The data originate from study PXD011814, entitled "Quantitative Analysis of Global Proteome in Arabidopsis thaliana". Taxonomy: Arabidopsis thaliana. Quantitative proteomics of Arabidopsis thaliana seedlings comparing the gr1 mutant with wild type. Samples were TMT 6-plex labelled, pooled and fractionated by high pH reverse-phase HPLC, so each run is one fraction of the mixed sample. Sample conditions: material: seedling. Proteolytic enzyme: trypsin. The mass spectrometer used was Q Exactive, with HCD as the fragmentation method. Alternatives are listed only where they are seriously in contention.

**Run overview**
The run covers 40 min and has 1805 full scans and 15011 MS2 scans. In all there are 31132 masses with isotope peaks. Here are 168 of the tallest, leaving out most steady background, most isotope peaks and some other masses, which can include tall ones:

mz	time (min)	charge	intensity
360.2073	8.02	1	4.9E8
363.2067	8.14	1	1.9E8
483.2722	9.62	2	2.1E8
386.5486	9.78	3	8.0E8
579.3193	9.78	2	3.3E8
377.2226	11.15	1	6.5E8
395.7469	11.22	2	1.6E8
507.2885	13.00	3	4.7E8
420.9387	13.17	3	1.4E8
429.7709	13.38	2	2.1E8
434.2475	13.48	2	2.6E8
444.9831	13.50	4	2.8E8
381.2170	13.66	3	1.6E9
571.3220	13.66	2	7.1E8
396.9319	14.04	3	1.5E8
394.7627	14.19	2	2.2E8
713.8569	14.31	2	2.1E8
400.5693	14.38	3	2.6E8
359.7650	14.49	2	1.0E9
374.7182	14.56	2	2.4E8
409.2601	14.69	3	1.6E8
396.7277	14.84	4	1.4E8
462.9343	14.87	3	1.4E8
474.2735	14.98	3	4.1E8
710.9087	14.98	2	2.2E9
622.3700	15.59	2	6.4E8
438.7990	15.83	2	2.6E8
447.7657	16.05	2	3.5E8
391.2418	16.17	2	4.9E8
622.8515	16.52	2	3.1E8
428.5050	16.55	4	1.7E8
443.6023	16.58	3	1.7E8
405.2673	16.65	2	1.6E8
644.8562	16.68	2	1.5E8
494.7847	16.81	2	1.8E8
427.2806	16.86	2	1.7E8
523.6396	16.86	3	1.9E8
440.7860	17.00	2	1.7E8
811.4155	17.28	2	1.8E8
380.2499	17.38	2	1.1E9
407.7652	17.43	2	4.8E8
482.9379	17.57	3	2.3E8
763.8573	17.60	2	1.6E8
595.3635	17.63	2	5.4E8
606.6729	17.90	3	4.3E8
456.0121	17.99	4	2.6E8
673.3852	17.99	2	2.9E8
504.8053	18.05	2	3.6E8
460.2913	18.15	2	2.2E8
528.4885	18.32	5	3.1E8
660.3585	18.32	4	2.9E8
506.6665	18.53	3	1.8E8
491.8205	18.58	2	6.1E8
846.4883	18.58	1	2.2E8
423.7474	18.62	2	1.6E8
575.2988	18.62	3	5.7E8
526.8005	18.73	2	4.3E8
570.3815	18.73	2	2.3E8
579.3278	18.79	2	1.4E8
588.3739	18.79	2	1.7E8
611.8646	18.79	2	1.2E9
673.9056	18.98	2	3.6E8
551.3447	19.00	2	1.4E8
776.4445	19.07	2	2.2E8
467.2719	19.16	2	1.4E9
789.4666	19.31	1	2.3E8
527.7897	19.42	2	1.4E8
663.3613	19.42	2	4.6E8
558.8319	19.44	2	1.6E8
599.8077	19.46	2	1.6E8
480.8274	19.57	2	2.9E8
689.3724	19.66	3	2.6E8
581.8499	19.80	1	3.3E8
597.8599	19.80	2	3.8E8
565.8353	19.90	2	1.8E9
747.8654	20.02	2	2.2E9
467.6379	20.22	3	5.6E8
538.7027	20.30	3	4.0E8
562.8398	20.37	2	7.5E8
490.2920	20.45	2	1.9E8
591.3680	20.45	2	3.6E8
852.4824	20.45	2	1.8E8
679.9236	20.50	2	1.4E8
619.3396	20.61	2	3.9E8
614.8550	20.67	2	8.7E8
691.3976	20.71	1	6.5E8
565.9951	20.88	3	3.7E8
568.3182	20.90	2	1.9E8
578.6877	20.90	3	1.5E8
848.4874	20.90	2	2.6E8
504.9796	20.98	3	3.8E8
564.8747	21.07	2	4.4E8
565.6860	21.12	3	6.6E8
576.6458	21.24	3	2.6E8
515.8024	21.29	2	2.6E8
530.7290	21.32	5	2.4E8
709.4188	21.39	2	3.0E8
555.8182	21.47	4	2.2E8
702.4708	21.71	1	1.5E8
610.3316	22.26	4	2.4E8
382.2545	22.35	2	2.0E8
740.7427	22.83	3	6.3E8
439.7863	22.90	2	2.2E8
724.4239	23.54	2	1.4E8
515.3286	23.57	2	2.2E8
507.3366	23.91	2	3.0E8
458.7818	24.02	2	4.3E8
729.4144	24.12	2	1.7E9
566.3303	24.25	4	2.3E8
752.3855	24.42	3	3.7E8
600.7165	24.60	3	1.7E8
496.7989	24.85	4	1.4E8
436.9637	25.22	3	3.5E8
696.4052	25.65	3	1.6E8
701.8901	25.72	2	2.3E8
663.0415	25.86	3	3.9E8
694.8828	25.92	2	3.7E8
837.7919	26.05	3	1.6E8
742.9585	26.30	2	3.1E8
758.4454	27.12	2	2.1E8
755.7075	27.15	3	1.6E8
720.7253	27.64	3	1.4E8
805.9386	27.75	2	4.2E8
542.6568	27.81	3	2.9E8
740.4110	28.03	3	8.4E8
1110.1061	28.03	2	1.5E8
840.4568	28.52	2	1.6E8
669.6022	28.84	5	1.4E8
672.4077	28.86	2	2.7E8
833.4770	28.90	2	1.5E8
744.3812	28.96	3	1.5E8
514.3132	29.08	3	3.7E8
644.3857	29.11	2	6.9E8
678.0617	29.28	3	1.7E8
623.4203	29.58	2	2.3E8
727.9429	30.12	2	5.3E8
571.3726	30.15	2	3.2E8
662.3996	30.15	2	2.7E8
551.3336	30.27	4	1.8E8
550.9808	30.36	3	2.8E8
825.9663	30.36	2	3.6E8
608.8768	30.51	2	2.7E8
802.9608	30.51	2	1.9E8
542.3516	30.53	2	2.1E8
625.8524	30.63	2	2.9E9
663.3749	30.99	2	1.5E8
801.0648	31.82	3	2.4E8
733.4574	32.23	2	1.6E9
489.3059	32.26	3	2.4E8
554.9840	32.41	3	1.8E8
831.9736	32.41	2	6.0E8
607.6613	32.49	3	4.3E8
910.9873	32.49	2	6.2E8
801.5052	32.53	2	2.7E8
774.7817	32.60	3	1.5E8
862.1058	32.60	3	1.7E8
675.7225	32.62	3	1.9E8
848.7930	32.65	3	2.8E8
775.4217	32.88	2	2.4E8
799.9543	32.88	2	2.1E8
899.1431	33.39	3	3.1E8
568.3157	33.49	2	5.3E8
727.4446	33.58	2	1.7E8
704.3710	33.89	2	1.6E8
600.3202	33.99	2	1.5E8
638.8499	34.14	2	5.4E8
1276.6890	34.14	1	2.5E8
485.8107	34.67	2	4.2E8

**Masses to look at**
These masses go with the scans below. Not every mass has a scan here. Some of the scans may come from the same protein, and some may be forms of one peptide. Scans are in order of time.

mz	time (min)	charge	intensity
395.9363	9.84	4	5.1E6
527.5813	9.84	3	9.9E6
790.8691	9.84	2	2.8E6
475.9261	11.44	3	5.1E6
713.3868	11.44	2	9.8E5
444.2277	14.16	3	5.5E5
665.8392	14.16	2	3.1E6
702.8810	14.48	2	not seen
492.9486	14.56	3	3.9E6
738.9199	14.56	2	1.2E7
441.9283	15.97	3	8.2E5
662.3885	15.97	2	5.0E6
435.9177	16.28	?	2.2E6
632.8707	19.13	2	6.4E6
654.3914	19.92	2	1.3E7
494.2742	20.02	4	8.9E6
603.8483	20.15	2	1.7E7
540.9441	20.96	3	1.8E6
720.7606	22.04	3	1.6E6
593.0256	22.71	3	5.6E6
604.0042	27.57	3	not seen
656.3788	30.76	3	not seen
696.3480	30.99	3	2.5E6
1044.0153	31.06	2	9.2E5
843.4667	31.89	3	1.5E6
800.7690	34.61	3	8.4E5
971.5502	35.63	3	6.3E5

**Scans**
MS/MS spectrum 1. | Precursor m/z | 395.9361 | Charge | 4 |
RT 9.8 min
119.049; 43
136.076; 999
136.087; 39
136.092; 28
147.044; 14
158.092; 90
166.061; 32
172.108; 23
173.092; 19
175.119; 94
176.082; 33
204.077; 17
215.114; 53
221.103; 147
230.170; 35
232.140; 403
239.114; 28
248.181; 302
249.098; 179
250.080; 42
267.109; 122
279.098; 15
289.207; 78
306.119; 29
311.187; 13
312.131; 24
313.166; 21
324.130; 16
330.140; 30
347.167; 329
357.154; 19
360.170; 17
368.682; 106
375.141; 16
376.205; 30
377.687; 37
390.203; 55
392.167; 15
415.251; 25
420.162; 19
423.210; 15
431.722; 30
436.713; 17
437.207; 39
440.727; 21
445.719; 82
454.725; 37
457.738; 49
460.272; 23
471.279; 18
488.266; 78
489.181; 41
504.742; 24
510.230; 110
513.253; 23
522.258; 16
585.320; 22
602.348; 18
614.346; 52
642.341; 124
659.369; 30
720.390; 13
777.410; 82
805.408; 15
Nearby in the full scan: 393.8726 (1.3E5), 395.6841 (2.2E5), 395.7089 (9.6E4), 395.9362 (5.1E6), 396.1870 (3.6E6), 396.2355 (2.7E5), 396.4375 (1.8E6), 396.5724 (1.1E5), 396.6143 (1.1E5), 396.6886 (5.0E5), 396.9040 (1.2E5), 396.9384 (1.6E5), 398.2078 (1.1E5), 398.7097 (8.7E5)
Best candidate: (tmt)-EHGNSPGYYDGR (0.98)
Source protein: Ribulose bisphosphate carboxylase small subunit 1A, chloroplastic (RBCS-1A, P10795)
Fragment ions: 136.076 (immonium Y); 158.092 (y(1)-NH3); 175.119 (y(1)); 215.114 (y(2)-NH3); 230.170 (cleaved tag); 232.140 (y(2)); 279.098 (YD internal); 330.140 (y(3)-NH3); 347.167 (y(3)); 368.682 (b(5)-H2O^2); 377.687 (b(5)^2); 445.719 (b(7)-H2O^2); 454.725 (b(7)^2); 510.230 (y(4))

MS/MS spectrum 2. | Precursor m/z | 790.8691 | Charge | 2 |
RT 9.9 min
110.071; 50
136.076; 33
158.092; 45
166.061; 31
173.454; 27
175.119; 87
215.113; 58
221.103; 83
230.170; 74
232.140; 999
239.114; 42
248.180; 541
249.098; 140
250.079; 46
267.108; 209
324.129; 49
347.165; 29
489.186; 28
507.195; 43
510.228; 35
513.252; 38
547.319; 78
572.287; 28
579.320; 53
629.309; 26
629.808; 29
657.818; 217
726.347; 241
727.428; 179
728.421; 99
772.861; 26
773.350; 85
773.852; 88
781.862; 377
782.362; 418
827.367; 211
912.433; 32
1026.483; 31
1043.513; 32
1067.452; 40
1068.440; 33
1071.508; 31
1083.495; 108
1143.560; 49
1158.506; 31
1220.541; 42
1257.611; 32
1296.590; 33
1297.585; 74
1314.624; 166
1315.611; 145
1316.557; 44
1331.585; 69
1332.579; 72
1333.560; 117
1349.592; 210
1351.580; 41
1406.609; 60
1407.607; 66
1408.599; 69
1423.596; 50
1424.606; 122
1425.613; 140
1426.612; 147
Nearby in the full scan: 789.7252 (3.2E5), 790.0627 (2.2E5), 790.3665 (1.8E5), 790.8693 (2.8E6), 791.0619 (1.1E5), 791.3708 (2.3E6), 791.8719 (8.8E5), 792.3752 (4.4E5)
The same neutral mass as scan 1, in a different charge state and at about the same time. Shared peaks include scan 1's y(1), y(2), y(3) and y(4).
Best candidate: (tmt)-EHGNSPGYYDGR (0.90)
Source protein: Ribulose bisphosphate carboxylase small subunit 1A, chloroplastic (RBCS-1A, P10795)
Fragment ions: 110.071 (immonium H); 136.076 (immonium Y); 158.092 (y(1)-NH3); 175.119 (y(1)); 215.113 (y(2)-NH3); 230.170 (cleaved tag); 232.140 (y(2)); 347.165 (y(3)); 510.228 (y(4)); 781.862 (p-H2O^2); 782.362 (p-NH3^2); 827.367 (y(7)); 1043.513 (a(8)); 1067.452 (y(10)-H2O); 1068.440 (y(10)-NH3); 1071.508 (b(8)); 1331.585 (b(10)-H2O); 1332.579 (b(10)-NH3); 1349.592 (b(10)); 1406.609 (b(11)); 1407.607 (b(11) M+1); 1408.599 (b(11) M+2)

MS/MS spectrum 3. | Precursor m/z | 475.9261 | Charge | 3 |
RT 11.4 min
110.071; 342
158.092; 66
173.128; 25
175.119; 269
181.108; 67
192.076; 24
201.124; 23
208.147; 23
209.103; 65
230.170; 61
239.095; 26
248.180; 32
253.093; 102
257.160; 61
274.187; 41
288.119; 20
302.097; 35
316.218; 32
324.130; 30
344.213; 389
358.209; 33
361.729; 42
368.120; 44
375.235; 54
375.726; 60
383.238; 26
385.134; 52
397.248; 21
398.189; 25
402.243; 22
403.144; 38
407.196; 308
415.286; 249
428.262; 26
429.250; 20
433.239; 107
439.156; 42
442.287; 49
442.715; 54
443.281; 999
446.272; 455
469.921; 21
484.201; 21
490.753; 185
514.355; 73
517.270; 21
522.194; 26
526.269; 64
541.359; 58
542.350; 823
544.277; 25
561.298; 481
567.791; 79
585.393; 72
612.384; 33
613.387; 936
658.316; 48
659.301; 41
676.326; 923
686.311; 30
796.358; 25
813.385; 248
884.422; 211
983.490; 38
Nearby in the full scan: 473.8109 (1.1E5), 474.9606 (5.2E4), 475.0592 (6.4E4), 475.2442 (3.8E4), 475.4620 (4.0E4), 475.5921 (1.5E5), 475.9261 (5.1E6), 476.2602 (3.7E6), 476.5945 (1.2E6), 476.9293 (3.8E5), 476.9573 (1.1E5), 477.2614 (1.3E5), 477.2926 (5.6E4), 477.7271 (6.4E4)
Best candidate: (tmt)-NVVAHDDATVR (0.99)
Source protein: AT5g01210/F7J8_190 (At5g01210, Q9LFB5)
Fragment ions: 110.071 (immonium H); 158.092 (y(1)-NH3); 173.128 (TV-CO internal); 175.119 (y(1)); 181.108 (AH-CO internal); 201.124 (TV internal); 209.103 (AH internal); 230.170 (cleaved tag); 253.093 (HD internal); 257.160 (y(2)-NH3); 274.187 (y(2)); 288.119 (DAT internal); 302.097 (DDA internal); 316.218 (a(1)); 324.130 (AHD internal); 344.213 (b(1)); 358.209 (y(3)-NH3); 368.120 (HDD internal); 375.235 (y(3)); 375.726 (b(5)^2); 398.189 (y(7)-H2O^2); 403.144 (DDAT internal); 407.196 (y(7)^2); 415.286 (a(2)); 428.262 (y(4)-H2O); 433.239 (b(6)^2); 439.156 (AHDD internal); 442.715 (y(8)^2); 443.281 (b(2)); 446.272 (y(4)); 469.921 (p-H2O^3); 490.753 (b(7)^2); 514.355 (a(3)); 517.270 (b(8)-H2O^2); 526.269 (b(8)^2); 542.350 (b(3)); 544.277 (y(5)-NH3); 561.298 (y(5)); 567.791 (b(9)-H2O^2); 585.393 (a(4)); 613.387 (b(4)); 658.316 (y(6)-H2O); 659.301 (y(6)-NH3); 676.326 (y(6)); 796.358 (y(7)-NH3); 813.385 (y(7)); 884.422 (y(8)); 983.490 (y(9))

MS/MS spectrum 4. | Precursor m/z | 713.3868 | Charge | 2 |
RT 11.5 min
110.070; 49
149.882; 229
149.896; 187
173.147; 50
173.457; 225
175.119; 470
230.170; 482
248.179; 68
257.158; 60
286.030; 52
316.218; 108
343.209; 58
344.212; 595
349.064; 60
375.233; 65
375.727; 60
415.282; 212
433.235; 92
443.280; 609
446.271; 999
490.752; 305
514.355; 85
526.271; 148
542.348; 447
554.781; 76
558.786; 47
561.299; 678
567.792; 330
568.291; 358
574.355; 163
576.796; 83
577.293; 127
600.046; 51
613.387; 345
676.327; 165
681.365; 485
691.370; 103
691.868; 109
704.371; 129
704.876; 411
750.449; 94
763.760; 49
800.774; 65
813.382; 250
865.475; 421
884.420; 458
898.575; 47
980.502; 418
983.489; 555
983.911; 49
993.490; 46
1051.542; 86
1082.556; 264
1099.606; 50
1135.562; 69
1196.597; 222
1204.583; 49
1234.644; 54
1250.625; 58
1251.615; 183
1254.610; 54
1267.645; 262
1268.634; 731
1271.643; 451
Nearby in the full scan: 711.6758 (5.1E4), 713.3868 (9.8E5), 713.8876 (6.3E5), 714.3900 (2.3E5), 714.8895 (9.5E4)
Same neutral mass as scan 3, at another charge and at about the same time. The peaks in common include scan 3's y(1), y(3), y(4), y(5), y(6), y(7), y(8) and y(9).
Best candidate: (tmt)-NVVAHDDATVR (0.99)
Source protein: AT5g01210/F7J8_190 (At5g01210, Q9LFB5)
Fragment ions: 110.070 (immonium H); 175.119 (y(1)); 230.170 (cleaved tag); 257.158 (y(2)-NH3); 316.218 (a(1)); 344.212 (b(1)); 375.233 (y(3)); 375.727 (b(5)^2); 415.282 (a(2)); 433.235 (b(6)^2); 443.280 (b(2)); 446.271 (y(4)); 490.752 (b(7)^2); 514.355 (a(3)); 526.271 (b(8)^2); 542.348 (b(3)); 561.299 (y(5)); 567.792 (b(9)-H2O^2); 568.291 (b(9)-H2O^2 M+1); 576.796 (b(9)^2); 613.387 (b(4)); 676.327 (y(6)); 704.371 (p-H2O^2); 704.876 (p-NH3^2); 750.449 (b(5)); 813.382 (y(7)); 865.475 (b(6)); 884.420 (y(8)); 980.502 (b(7)); 983.489 (y(9)); 1051.542 (b(8)); 1082.556 (y(10)); 1135.562 (b(9)-NH3)

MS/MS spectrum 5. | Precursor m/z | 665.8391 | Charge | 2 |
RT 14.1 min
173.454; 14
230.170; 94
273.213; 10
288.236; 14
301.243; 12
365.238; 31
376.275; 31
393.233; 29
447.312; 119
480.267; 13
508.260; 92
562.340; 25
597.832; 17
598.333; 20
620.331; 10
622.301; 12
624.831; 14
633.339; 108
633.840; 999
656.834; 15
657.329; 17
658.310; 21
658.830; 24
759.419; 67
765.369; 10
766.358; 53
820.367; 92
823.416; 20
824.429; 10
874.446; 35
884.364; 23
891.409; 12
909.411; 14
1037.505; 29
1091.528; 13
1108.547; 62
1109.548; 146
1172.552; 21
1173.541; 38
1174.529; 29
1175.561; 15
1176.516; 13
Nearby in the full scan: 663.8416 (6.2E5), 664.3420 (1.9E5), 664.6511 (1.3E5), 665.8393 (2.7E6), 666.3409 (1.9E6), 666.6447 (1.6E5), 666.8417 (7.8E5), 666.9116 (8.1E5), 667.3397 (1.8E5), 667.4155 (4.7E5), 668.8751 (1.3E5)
Best candidate: (tmt)-YDGGM(ox)DAK(tmt) (0.99)
Source protein: Protein HIGH CHLOROPHYLL FLUORESCENCE PHENOTYPE 173, chloroplastic (HCF173, Q8W4D6)
Fragment ions: 230.170 (cleaved tag); 365.238 (a(1)); 376.275 (y(1)); 393.233 (b(1)); 447.312 (y(2)); 480.267 (a(2)); 508.260 (b(2)); 562.340 (y(3)); 622.301 (b(4)); 633.840 (p-CH4SO^2); 656.834 (p-H2O^2); 657.329 (p-NH3^2); 759.419 (y(6)-CH4SO); 820.367 (b(6)-CH4SO); 823.416 (y(6)); 874.446 (y(7)-CH4SO); 884.364 (b(6)); 891.409 (b(7)-CH4SO)

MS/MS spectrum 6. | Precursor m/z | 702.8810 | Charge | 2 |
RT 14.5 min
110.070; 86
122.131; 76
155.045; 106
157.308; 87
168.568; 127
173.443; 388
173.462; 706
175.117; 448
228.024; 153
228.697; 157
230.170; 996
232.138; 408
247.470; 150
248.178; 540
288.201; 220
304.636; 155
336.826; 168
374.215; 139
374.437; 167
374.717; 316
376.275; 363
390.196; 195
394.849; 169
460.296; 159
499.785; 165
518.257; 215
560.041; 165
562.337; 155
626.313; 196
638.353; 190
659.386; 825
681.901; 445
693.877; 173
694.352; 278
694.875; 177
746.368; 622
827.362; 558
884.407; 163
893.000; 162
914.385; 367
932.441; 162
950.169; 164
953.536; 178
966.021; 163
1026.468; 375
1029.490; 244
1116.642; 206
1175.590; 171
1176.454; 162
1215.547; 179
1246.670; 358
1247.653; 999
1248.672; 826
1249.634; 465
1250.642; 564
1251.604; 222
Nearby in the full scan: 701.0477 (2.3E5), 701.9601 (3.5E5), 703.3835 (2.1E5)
Best candidate: (tmt)-C(cam)QVEPGEK(tmt) (0.60)
Source protein: Tubulin-folding cofactor B (TFCB, Q67Z52), if the peptide is right
Fragment ions: 230.170 (cleaved tag); 376.275 (y(1)); 390.196 (b(1)); 518.257 (b(2)); 562.337 (y(3)); 659.386 (y(4)); 693.877 (p-H2O^2); 746.368 (b(4)); 1029.490 (b(7))

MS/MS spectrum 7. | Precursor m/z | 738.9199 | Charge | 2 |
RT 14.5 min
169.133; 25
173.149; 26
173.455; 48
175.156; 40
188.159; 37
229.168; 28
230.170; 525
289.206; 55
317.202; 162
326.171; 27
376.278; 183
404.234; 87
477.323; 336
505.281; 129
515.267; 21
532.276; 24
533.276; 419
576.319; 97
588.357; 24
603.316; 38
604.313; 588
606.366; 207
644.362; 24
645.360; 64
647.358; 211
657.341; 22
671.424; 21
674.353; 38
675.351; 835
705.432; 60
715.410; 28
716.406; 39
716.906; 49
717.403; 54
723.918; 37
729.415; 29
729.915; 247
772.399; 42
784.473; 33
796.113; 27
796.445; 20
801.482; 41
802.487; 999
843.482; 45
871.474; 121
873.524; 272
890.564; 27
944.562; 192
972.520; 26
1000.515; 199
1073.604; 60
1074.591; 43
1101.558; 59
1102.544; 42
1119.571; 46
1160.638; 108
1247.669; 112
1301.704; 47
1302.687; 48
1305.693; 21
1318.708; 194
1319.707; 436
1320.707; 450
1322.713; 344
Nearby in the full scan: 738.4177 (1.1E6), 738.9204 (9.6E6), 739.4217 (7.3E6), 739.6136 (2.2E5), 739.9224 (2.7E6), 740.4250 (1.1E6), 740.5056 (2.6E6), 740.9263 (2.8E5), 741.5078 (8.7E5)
Best candidate: (tmt)-SSEAAPVETK(tmt) (0.99)
Source protein: Patellin-1 (PATL1, Q56WK6)
Fragment ions: 230.170 (cleaved tag); 289.206 (a(1)); 317.202 (b(1)); 326.171 (PVE internal); 376.278 (y(1)); 404.234 (b(2)); 477.323 (y(2)); 505.281 (a(3)); 515.267 (b(3)-H2O); 533.276 (b(3)); 576.319 (a(4)); 588.357 (y(3)-H2O); 604.313 (b(4)); 606.366 (y(3)); 647.358 (a(5)); 657.341 (b(5)-H2O); 675.351 (b(5)); 705.432 (y(4)); 729.915 (p-H2O^2); 772.399 (b(6)); 784.473 (y(5)-H2O); 802.487 (y(5)); 843.482 (a(7)); 871.474 (b(7)); 873.524 (y(6)); 944.562 (y(7)); 972.520 (a(8)); 1000.515 (b(8)); 1073.604 (y(8)); 1101.558 (b(9)); 1160.638 (y(9))

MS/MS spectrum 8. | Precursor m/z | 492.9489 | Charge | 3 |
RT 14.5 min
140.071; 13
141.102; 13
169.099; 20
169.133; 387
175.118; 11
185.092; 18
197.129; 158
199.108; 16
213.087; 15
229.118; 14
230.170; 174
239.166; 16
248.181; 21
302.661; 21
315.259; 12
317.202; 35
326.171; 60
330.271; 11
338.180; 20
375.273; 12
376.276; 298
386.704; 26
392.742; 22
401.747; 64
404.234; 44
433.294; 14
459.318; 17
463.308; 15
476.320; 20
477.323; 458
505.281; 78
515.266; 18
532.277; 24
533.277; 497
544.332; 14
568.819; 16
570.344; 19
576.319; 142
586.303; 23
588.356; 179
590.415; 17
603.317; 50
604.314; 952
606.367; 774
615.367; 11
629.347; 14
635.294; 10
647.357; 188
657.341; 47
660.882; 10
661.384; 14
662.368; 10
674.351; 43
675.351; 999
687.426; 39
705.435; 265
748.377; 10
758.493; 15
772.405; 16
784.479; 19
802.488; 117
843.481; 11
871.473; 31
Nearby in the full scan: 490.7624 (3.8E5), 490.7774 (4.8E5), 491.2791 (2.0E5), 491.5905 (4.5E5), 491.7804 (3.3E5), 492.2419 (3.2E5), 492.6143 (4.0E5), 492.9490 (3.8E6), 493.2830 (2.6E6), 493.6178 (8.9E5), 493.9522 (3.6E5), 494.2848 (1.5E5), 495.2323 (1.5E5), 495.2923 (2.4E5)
Same neutral mass as scan 7, in a different charge state and at about the same time. Recurring here: that scan's b(5), b(6), b(7), y(1), y(2), y(3), y(4) and y(5).
Best candidate: (tmt)-SSEAAPVETK(tmt) (0.99)
Source protein: Patellin-1 (PATL1, Q56WK6)
Fragment ions: 141.102 (AP-CO internal); 169.099 (AP internal); 169.133 (PV-CO internal); 197.129 (PV internal); 229.118 (VE internal); 230.170 (cleaved tag); 239.166 (y(2)^2); 317.202 (b(1)); 326.171 (PVE internal); 376.276 (y(1)); 392.742 (y(5)-H2O^2); 401.747 (y(5)^2); 404.234 (b(2)); 459.318 (y(2)-H2O); 477.323 (y(2)); 505.281 (a(3)); 515.266 (b(3)-H2O); 533.277 (b(3)); 576.319 (a(4)); 586.303 (b(4)-H2O); 588.356 (y(3)-H2O); 604.314 (b(4)); 606.367 (y(3)); 647.357 (a(5)); 657.341 (b(5)-H2O); 675.351 (b(5)); 687.426 (y(4)-H2O); 705.435 (y(4)); 772.405 (b(6)); 784.479 (y(5)-H2O); 802.488 (y(5)); 843.481 (a(7)); 871.473 (b(7))

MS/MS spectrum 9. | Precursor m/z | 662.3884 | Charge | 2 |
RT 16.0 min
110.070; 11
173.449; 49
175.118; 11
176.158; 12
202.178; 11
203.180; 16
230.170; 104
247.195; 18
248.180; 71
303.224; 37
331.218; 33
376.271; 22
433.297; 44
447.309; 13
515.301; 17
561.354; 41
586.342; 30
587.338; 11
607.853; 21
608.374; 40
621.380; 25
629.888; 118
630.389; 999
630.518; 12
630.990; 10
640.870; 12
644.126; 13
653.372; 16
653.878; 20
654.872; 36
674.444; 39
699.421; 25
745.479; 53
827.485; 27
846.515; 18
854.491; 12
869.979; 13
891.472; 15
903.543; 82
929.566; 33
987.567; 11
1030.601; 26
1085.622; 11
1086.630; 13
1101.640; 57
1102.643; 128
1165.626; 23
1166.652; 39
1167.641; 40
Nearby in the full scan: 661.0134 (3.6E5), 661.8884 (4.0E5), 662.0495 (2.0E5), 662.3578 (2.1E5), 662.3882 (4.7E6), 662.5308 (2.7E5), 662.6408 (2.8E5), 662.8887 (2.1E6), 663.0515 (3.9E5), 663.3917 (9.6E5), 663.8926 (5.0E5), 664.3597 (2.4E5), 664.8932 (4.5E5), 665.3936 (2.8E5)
Best candidate: (tmt)-TM(ox)TALQGK(tmt) (0.90)
Source protein: T-complex protein 1 subunit gamma (CCT3, Q84WV1)
Fragment ions: 230.170 (cleaved tag); 303.224 (a(1)); 331.218 (b(1)); 376.271 (y(1)); 433.297 (y(2)); 515.301 (b(3)-CH4SO); 561.354 (y(3)); 586.342 (b(4)-CH4SO); 630.389 (p-CH4SO^2); 653.372 (p-H2O^2); 653.878 (p-NH3^2); 674.444 (y(4)); 699.421 (b(5)-CH4SO); 745.479 (y(5)); 827.485 (b(6)-CH4SO); 846.515 (y(6)); 891.472 (b(6)); 929.566 (y(7)-CH4SO)

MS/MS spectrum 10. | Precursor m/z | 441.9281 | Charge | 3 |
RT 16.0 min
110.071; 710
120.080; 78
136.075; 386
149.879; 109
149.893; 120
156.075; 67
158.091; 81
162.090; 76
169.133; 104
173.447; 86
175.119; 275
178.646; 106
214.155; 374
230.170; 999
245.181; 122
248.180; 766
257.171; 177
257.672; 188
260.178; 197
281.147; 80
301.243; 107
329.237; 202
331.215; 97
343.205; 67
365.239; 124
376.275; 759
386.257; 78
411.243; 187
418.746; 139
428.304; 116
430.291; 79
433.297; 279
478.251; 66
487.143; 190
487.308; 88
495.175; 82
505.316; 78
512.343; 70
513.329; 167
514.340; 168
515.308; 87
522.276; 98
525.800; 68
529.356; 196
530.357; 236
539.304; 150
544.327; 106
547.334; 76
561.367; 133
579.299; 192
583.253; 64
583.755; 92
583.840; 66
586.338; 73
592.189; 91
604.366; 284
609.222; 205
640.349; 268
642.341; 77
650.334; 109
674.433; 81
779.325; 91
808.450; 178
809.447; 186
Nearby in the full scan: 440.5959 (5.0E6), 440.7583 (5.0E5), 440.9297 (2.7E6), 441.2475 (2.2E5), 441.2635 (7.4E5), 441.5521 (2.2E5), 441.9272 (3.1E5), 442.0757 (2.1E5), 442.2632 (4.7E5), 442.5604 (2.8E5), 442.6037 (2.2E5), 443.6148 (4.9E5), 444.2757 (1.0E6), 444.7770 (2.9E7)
The same neutral mass as scan 9, at another charge and at about the same time. The peaks in common include that scan's b(1), y(1), y(2) and y(4).
Best candidate: (tmt)-TM(ox)TALQGK(tmt) (0.90)
Source protein: T-complex protein 1 subunit gamma (CCT3, Q84WV1)
Fragment ions: 230.170 (cleaved tag); 331.215 (b(1)); 376.275 (y(1)); 433.297 (y(2)); 478.251 (b(2)); 544.327 (y(3)-NH3); 579.299 (b(3)); 586.338 (b(4)-CH4SO); 650.334 (b(4)); 674.433 (y(4))

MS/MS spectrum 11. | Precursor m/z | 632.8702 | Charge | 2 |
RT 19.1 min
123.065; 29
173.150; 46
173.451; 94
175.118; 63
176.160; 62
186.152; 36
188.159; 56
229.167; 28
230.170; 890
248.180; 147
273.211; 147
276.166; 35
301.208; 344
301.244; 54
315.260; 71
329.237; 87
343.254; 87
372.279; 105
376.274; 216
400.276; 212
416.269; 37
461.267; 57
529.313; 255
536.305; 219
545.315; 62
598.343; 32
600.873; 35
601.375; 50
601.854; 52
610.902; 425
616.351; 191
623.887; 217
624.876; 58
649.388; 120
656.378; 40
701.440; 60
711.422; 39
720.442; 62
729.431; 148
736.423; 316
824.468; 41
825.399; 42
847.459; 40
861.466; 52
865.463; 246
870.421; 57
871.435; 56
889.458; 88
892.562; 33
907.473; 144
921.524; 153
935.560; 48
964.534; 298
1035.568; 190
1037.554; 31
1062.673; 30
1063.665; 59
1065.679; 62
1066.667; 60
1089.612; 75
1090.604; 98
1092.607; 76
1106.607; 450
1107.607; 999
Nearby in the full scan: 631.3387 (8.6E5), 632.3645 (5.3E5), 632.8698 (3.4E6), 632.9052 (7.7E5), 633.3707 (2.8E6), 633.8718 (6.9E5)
Best candidate: (tmt)-AVESLC(cam)K(tmt) (0.99)
Source protein: Serine/threonine-protein phosphatase 2A 65 kDa regulatory subunit A alpha isoform (PP2AA1, Q38845)
Fragment ions: 230.170 (cleaved tag); 273.211 (a(1)); 301.208 (b(1)); 372.279 (a(2)); 376.274 (y(1)); 400.276 (b(2)); 529.313 (b(3)); 536.305 (y(2)); 598.343 (b(4)-H2O); 616.351 (b(4)); 649.388 (y(3)); 701.440 (a(5)); 711.422 (b(5)-H2O); 729.431 (b(5)); 736.423 (y(4)); 847.459 (y(5)-H2O); 861.466 (a(6)); 865.463 (y(5)); 889.458 (b(6)); 964.534 (y(6))

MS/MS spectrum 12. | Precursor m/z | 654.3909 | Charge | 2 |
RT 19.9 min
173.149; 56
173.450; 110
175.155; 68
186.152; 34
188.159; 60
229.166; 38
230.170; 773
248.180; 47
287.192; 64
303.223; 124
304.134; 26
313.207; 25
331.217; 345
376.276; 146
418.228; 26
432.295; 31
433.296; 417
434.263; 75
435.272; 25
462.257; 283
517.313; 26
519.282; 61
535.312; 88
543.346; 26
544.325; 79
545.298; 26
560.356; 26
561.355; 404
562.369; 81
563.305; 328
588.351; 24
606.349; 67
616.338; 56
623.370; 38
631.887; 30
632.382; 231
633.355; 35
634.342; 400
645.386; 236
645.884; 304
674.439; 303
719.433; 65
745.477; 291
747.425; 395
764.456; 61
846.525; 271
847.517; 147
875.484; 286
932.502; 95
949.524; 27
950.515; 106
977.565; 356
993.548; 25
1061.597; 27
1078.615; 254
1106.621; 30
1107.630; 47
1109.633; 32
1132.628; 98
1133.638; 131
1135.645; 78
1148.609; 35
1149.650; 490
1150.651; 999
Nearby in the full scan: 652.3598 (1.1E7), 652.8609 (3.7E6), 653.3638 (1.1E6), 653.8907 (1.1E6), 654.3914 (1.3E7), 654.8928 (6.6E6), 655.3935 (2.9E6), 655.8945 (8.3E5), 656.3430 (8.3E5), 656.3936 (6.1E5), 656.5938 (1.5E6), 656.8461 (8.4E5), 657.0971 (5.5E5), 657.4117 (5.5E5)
Against scan 9, the neutral mass is about 16.00 Da lighter. The peaks in common include scan 9's b(1), y(1), y(2), y(3), y(4), y(5) and y(6). Moved by the same mass: that scan's b(6) to 875.484.
Best candidate: (tmt)-TMTALQGK(tmt) (0.99)
Source protein: T-complex protein 1 subunit gamma (CCT3, Q84WV1)
Fragment ions: 230.170 (cleaved tag); 303.223 (a(1)); 304.134 (MTA internal); 331.217 (b(1)); 376.276 (y(1)); 433.296 (y(2)); 434.263 (a(2)); 462.257 (b(2)); 535.312 (a(3)); 543.346 (y(3)-H2O); 544.325 (y(3)-NH3); 545.298 (b(3)-H2O); 561.355 (y(3)); 563.305 (b(3)); 606.349 (a(4)); 616.338 (b(4)-H2O); 634.342 (b(4)); 645.386 (p-H2O^2); 645.884 (p-H2O^2 M+1); 674.439 (y(4)); 719.433 (a(5)); 745.477 (y(5)); 747.425 (b(5)); 846.525 (y(6)); 875.484 (b(6)); 932.502 (b(7)); 977.565 (y(7))

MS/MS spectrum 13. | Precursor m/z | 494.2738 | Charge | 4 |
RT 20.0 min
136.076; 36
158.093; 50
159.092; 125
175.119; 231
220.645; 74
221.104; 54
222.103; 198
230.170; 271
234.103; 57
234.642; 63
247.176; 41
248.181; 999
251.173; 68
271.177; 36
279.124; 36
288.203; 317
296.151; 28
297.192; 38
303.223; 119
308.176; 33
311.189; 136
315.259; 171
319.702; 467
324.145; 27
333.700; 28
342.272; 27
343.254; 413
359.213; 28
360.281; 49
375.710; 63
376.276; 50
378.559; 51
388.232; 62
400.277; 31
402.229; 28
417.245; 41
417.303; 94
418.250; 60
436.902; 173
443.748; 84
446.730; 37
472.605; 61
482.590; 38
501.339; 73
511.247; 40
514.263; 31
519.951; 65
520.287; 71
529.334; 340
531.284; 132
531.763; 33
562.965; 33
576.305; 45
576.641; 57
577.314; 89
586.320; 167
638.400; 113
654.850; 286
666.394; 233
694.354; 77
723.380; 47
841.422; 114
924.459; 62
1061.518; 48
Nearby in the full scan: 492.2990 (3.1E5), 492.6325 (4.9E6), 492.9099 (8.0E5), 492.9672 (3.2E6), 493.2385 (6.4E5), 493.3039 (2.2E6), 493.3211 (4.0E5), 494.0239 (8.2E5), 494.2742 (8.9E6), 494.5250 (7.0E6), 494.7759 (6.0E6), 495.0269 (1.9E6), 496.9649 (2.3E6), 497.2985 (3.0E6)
Best candidate: no confident match

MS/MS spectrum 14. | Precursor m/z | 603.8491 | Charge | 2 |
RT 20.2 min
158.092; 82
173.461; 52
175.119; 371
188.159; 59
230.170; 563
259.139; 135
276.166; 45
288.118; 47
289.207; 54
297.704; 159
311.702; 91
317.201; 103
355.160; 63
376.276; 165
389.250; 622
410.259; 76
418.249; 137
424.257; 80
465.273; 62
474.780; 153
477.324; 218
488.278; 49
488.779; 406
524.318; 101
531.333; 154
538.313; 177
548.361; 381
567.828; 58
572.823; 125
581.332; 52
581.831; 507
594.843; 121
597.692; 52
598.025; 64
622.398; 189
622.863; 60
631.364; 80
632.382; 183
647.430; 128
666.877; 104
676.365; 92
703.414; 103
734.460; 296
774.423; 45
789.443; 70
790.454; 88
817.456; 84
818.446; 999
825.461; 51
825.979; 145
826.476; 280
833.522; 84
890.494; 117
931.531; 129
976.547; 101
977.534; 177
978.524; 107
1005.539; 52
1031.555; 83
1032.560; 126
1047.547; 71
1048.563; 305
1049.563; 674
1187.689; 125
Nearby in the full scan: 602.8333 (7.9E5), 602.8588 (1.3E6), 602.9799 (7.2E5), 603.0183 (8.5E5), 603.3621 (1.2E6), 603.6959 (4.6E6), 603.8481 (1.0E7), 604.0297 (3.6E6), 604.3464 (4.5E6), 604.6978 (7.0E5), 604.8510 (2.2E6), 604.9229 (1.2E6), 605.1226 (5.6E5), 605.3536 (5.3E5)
Best candidate: (tmt)-STITADLTR (0.99)
Source protein: Protein HIGH CHLOROPHYLL FLUORESCENCE PHENOTYPE 173, chloroplastic (HCF173, Q8W4D6)
Fragment ions: 158.092 (y(1)-NH3); 175.119 (y(1)); 230.170 (cleaved tag); 259.139 (y(2)-NH3); 276.166 (y(2)); 288.118 (TAD internal); 289.207 (a(1)); 317.201 (b(1)); 389.250 (y(3)); 418.249 (b(2)); 531.333 (b(3)); 594.843 (p-H2O^2); 632.382 (b(4)); 676.365 (y(6)); 703.414 (b(5)); 789.443 (y(7)); 790.454 (a(6)); 818.446 (b(6)); 890.494 (y(8)); 931.531 (b(7))

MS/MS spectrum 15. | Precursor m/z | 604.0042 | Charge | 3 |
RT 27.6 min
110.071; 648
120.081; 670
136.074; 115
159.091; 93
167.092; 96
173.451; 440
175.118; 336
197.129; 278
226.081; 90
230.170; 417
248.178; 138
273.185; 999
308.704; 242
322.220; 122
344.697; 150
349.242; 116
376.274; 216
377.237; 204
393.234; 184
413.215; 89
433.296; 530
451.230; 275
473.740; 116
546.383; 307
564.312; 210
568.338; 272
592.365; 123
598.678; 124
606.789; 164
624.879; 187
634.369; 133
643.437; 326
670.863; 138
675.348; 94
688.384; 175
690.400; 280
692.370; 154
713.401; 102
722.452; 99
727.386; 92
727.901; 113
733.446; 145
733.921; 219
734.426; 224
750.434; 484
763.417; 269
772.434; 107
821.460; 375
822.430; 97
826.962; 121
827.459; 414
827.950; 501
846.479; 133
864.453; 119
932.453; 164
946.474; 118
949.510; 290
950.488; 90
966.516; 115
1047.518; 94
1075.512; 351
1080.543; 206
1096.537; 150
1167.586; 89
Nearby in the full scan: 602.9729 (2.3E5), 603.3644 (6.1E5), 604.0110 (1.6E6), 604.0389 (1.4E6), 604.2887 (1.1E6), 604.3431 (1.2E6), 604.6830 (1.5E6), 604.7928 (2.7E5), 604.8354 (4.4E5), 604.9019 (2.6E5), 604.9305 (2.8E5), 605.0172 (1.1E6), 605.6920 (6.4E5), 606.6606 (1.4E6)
Best candidate: (tmt)-FGLSETTDSPLGK(tmt) (0.99)
Source protein: 5'-methylthioadenosine nucleosidase (MTN1, Q9T0I8)
Fragment ions: 120.081 (immonium F); 230.170 (cleaved tag); 322.220 (y(4)^2); 349.242 (a(1)); 376.274 (y(1)); 377.237 (b(1)); 433.296 (y(2)); 546.383 (y(3)); 634.369 (b(4)); 643.437 (y(4)); 763.417 (b(5)); 864.453 (b(6)); 1080.543 (b(8)); 1167.586 (b(9))

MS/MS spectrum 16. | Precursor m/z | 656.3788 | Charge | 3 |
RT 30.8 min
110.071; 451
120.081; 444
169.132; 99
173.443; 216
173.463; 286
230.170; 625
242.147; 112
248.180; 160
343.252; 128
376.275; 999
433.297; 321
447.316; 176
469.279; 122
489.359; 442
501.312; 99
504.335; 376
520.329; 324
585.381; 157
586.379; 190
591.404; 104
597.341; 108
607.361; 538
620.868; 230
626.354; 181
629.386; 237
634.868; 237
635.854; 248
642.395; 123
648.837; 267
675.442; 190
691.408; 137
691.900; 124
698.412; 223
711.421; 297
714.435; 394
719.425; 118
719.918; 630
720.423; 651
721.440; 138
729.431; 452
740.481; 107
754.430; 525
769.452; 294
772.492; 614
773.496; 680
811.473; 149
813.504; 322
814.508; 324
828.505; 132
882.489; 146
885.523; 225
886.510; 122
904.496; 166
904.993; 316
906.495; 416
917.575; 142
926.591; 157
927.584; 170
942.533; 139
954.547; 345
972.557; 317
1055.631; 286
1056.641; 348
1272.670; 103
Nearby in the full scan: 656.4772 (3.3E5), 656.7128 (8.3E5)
Best candidate: (tmt)-ELLGSVGSLQFSSGK(tmt) (0.99)
Source protein: Activator of Hsp90 ATPase AHSA1-like N-terminal domain-containing protein (At5g58110, A0A178UFG4)
Fragment ions: 120.081 (immonium F); 230.170 (cleaved tag); 376.275 (y(1)); 433.297 (y(2)); 520.329 (y(3)); 585.381 (b(3)); 607.361 (y(4)); 711.421 (b(5)-H2O); 729.431 (b(5)); 754.430 (y(5)); 828.505 (b(6)); 882.489 (y(6)); 885.523 (b(7)); 954.547 (b(8)-H2O); 972.557 (b(8))
Likely co-fragmented peptide: (tmt)-ITAAQVLEHPWIK(tmt), charge 3, m/z 655.39; its peaks: 489.359 (y(2)); 586.379 (b(4)); 675.442 (y(3)); 714.435 (b(5)); 772.492 (y(4)); 813.504 (b(6)); 926.591 (b(7)); 1055.631 (b(8))

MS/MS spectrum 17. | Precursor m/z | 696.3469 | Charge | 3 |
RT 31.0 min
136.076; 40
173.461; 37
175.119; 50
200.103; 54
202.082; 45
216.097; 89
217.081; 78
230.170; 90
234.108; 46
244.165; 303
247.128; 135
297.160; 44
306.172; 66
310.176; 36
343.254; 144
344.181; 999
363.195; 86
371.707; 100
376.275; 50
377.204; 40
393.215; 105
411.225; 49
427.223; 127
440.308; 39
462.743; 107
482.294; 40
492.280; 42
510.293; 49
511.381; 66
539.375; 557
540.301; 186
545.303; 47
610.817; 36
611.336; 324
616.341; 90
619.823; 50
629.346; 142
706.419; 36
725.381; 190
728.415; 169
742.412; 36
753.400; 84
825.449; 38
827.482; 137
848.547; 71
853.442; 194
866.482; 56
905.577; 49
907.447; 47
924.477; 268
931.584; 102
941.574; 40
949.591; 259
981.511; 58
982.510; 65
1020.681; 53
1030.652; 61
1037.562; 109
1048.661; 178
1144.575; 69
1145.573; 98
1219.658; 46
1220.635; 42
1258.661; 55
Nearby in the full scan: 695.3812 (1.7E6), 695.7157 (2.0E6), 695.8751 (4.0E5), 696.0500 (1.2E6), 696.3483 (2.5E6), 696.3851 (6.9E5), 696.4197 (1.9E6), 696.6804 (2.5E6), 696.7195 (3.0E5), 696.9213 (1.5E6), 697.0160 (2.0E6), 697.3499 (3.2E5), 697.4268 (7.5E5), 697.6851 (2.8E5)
Best candidate: (tmt)-YFANQALNSIDGSTAAQS (0.90)
Source protein: Serine/threonine-protein phosphatase 2A 65 kDa regulatory subunit A alpha isoform (PP2AA1, Q38845)
Fragment ions: 136.076 (immonium Y); 216.097 (y(2)-H2O); 217.081 (y(2)-NH3); 230.170 (cleaved tag); 234.108 (y(2)); 540.301 (b(2)); 611.336 (b(3)); 725.381 (b(4)); 825.449 (a(5)); 853.442 (b(5)); 907.447 (b(6)-NH3); 924.477 (b(6)); 1037.562 (b(7)); 1220.635 (b(9)-H2O)

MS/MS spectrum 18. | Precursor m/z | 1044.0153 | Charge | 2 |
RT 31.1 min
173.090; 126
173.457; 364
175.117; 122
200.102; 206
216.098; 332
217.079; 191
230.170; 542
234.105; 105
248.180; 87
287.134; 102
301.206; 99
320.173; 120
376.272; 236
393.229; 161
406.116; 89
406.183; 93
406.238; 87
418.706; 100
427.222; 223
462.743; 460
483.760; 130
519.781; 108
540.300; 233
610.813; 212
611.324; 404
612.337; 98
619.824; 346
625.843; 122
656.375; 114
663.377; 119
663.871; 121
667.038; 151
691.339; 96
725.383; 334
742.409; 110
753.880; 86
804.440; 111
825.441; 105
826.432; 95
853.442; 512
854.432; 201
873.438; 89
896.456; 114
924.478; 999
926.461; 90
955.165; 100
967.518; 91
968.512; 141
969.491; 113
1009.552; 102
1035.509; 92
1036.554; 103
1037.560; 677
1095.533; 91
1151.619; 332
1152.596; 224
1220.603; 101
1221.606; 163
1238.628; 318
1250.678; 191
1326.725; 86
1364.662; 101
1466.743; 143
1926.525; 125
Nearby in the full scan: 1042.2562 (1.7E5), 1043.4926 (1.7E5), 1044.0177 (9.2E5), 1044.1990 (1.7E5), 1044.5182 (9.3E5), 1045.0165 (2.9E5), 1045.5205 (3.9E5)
The same neutral mass as scan 17, in a different charge state and at about the same time. Shared peaks include that scan's b(2), b(4), b(5), b(6), b(7) and y(2).
Best candidate: (tmt)-YFANQALNSIDGSTAAQS (0.99)
Source protein: Serine/threonine-protein phosphatase 2A 65 kDa regulatory subunit A alpha isoform (PP2AA1, Q38845)
Fragment ions: 216.098 (y(2)-H2O); 217.079 (y(2)-NH3); 230.170 (cleaved tag); 234.105 (y(2)); 287.134 (y(3)-H2O); 393.229 (b(1)); 540.300 (b(2)); 725.383 (b(4)); 825.441 (a(5)); 853.442 (b(5)); 924.478 (b(6)); 1035.509 (p-NH3^2); 1037.560 (b(7)); 1151.619 (b(8)); 1220.603 (b(9)-H2O); 1221.606 (b(9)-NH3); 1238.628 (b(9)); 1466.743 (b(11))

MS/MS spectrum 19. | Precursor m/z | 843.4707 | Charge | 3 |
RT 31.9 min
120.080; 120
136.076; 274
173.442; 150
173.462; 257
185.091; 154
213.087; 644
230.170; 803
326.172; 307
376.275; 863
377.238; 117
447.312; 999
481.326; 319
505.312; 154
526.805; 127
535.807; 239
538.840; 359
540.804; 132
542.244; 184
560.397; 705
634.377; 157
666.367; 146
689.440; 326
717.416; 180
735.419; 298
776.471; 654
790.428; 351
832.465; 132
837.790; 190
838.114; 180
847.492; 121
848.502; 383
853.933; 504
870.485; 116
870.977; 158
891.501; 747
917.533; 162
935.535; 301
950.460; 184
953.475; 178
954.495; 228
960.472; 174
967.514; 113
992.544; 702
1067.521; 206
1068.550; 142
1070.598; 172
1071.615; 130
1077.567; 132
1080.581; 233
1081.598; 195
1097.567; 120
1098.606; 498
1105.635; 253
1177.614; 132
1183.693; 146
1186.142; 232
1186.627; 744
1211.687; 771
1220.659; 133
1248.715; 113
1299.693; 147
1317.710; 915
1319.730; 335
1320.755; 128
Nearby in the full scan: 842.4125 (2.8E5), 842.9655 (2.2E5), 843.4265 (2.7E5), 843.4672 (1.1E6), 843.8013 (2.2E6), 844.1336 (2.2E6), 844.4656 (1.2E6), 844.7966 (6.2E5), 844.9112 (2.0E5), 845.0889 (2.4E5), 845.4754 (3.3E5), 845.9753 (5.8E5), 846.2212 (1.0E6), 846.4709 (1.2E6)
Best candidate: K(tmt)FETLSYLPDLTDSELAK(tmt) (0.95)
Source protein: Ribulose bisphosphate carboxylase small subunit 1A, chloroplastic (RBCS-1A, P10795)
Fragment ions: 120.080 (immonium F); 136.076 (immonium Y); 185.091 (PD-CO internal); 213.087 (PD internal); 230.170 (cleaved tag); 326.172 (LPD internal); 376.275 (y(1)); 447.312 (y(2)); 540.804 (b(7)-H2O^2); 542.244 (PDLTD internal); 560.397 (y(3)); 634.377 (b(3)); 689.440 (y(4)); 717.416 (b(4)-H2O); 735.419 (b(4)); 776.471 (y(5)); 837.790 (p-NH3^3); 848.502 (b(5)); 891.501 (y(6)); 917.533 (b(6)-H2O); 935.535 (b(6)); 992.544 (y(7)); 1068.550 (b(17)-NH3^2); 1077.567 (y(17)-NH3^2); 1080.581 (b(7)-H2O); 1098.606 (b(7)); 1105.635 (y(8)); 1183.693 (a(8)); 1211.687 (b(8)); 1220.659 (y(9)); 1299.693 (y(10)-H2O); 1317.710 (y(10))

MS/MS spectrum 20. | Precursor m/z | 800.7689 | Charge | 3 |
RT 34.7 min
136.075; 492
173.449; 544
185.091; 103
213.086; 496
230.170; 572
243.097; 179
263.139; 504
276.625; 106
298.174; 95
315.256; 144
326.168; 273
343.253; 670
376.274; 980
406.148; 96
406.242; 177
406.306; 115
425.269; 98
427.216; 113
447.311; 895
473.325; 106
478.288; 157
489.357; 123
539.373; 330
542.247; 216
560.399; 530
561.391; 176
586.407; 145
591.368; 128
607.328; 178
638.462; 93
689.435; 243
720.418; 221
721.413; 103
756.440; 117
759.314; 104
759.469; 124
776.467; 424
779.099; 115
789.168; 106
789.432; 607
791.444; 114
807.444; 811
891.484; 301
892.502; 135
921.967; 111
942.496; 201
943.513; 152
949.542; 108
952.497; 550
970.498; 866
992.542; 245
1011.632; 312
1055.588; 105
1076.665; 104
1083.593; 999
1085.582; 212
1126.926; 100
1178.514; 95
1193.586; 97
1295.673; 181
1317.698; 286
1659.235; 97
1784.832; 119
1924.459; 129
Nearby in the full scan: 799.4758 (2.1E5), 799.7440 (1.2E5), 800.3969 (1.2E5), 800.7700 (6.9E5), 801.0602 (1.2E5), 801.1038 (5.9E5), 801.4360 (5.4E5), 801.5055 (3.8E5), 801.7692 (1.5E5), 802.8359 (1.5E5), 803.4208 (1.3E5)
Against scan 19, this peptide measures about 128.11 Da lighter. Shared peaks include that scan's y(1), y(2), y(3), y(4), y(5), y(6), y(7) and y(10). Shifted by that mass: that scan's b(4) to 607.328 (b(3) here), b(6) to 807.444 (b(5) here), b(7) to 970.498 (b(6) here), b(8) to 1083.593 (b(7) here).
Best candidate: (tmt)-FETLSYLPDLTDSELAK(tmt) (0.99)
Source protein: Ribulose bisphosphate carboxylase small subunit 1A, chloroplastic (RBCS-1A, P10795)
Fragment ions: 136.075 (immonium Y); 185.091 (PD-CO internal); 213.086 (PD internal); 230.170 (cleaved tag); 326.168 (LPD internal); 376.274 (y(1)); 427.216 (PDLT internal); 447.311 (y(2)); 478.288 (a(2)); 542.247 (PDLTD internal); 560.399 (y(3)); 607.328 (b(3)); 689.435 (y(4)); 720.418 (b(4)); 776.467 (y(5)); 789.432 (b(5)-H2O); 807.444 (b(5)); 891.484 (y(6)); 952.497 (b(6)-H2O); 970.498 (b(6)); 992.542 (y(7)); 1055.588 (a(7)); 1083.593 (b(7)); 1295.673 (b(9)); 1317.698 (y(10))

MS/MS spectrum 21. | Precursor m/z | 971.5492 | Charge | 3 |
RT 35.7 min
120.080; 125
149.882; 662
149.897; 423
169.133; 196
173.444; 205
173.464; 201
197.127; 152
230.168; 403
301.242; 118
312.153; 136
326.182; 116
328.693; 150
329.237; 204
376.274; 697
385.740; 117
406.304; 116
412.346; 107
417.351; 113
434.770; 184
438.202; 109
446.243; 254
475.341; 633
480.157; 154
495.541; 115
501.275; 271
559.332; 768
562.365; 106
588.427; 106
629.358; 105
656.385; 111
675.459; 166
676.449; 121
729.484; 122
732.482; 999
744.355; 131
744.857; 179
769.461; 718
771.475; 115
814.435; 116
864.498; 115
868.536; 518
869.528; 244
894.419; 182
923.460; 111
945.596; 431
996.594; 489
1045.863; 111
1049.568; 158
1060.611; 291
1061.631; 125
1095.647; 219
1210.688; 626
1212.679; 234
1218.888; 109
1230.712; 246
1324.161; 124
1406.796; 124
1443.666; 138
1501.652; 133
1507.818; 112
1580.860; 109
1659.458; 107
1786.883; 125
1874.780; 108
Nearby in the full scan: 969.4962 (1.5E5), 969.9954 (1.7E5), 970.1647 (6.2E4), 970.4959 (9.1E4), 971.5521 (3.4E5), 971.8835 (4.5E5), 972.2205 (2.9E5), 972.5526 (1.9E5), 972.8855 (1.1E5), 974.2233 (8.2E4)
Best candidate: (tmt)-SEIPIVQVDPVFEGLDGGVGSLVK(tmt) (0.99)
Source protein: 5'-adenylylsulfate reductase 2, chloroplastic (APR2, P92981)
Fragment ions: 120.080 (immonium F); 169.133 (PV-CO internal); 197.127 (PV internal); 230.168 (cleaved tag); 312.153 (VDP internal); 376.274 (y(1)); 446.243 (b(2)); 475.341 (y(2)); 559.332 (b(3)); 588.427 (y(3)); 656.385 (b(4)); 675.459 (y(4)); 732.482 (y(5)); 769.461 (b(5)); 868.536 (b(6)); 945.596 (y(8)); 996.594 (b(7)); 1060.611 (y(9)); 1095.647 (b(8)); 1210.688 (b(9)); 1230.712 (y(11)); 1406.796 (b(11))

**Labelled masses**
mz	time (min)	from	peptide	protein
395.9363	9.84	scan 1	(tmt)-EHGNSPGYYDGR	RBCS-1A
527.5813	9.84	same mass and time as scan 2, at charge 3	(tmt)-EHGNSPGYYDGR	RBCS-1A
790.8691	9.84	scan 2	(tmt)-EHGNSPGYYDGR	RBCS-1A
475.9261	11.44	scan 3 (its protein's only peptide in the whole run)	(tmt)-NVVAHDDATVR	AT5g01210/F7J8_190 (Q9LFB5) (rests on one peptide)
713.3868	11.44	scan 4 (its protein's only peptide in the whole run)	(tmt)-NVVAHDDATVR	AT5g01210/F7J8_190 (Q9LFB5) (rests on one peptide)
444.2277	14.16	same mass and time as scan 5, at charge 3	(tmt)-YDGGM(ox)DAK(tmt)	HCF173
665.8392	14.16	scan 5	(tmt)-YDGGM(ox)DAK(tmt)	HCF173
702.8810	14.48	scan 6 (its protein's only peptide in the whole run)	(tmt)-C(cam)QVEPGEK(tmt) (uncertain)	TFCB, if the peptide is right (rests on one peptide)
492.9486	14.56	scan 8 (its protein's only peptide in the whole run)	(tmt)-SSEAAPVETK(tmt)	PATL1 (rests on one peptide)
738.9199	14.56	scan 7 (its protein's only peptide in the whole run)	(tmt)-SSEAAPVETK(tmt)	PATL1 (rests on one peptide)
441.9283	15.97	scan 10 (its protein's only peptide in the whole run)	(tmt)-TM(ox)TALQGK(tmt)	CCT3 (rests on one peptide)
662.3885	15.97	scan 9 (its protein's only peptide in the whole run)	(tmt)-TM(ox)TALQGK(tmt)	CCT3 (rests on one peptide)
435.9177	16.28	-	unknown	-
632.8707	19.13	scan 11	(tmt)-AVESLC(cam)K(tmt)	PP2AA1
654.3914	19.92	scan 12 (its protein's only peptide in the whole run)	(tmt)-TMTALQGK(tmt)	CCT3 (rests on one peptide)
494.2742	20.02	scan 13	unknown	-
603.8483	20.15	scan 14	(tmt)-STITADLTR	HCF173
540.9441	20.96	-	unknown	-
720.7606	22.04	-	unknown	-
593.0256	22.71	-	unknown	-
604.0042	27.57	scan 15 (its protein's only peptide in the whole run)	(tmt)-FGLSETTDSPLGK(tmt)	MTN1 (rests on one peptide)
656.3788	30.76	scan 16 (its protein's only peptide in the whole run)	(tmt)-ELLGSVGSLQFSSGK(tmt)	Activator of Hsp90 ATPase AHSA1-like N-terminal domain-containing protein (A0A178UFG4) (rests on one peptide)
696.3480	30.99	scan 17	(tmt)-YFANQALNSIDGSTAAQS	PP2AA1
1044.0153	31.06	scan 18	(tmt)-YFANQALNSIDGSTAAQS	PP2AA1
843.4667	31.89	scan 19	K(tmt)FETLSYLPDLTDSELAK(tmt)	RBCS-1A
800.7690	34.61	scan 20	(tmt)-FETLSYLPDLTDSELAK(tmt)	RBCS-1A
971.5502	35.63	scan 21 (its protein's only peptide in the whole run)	(tmt)-SEIPIVQVDPVFEGLDGGVGSLVK(tmt)	APR2 (rests on one peptide)

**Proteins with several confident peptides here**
- Scans 1, 2, 19 and 20: 3 peptides of Ribulose bisphosphate carboxylase small subunit 1A, chloroplastic (RBCS-1A, P10795). These scans cover residues 66-83 and 109-120 of its 180 residues.
- Scans 5 and 14: 2 peptides of Protein HIGH CHLOROPHYLL FLUORESCENCE PHENOTYPE 173, chloroplastic (HCF173, Q8W4D6). These scans cover residues 239-247 and 310-317 of its 598 residues.
- Scans 11, 17 and 18: 2 peptides of Serine/threonine-protein phosphatase 2A 65 kDa regulatory subunit A alpha isoform (PP2AA1, Q38845). These scans cover residues 106-112 and 571-588 of its 588 residues.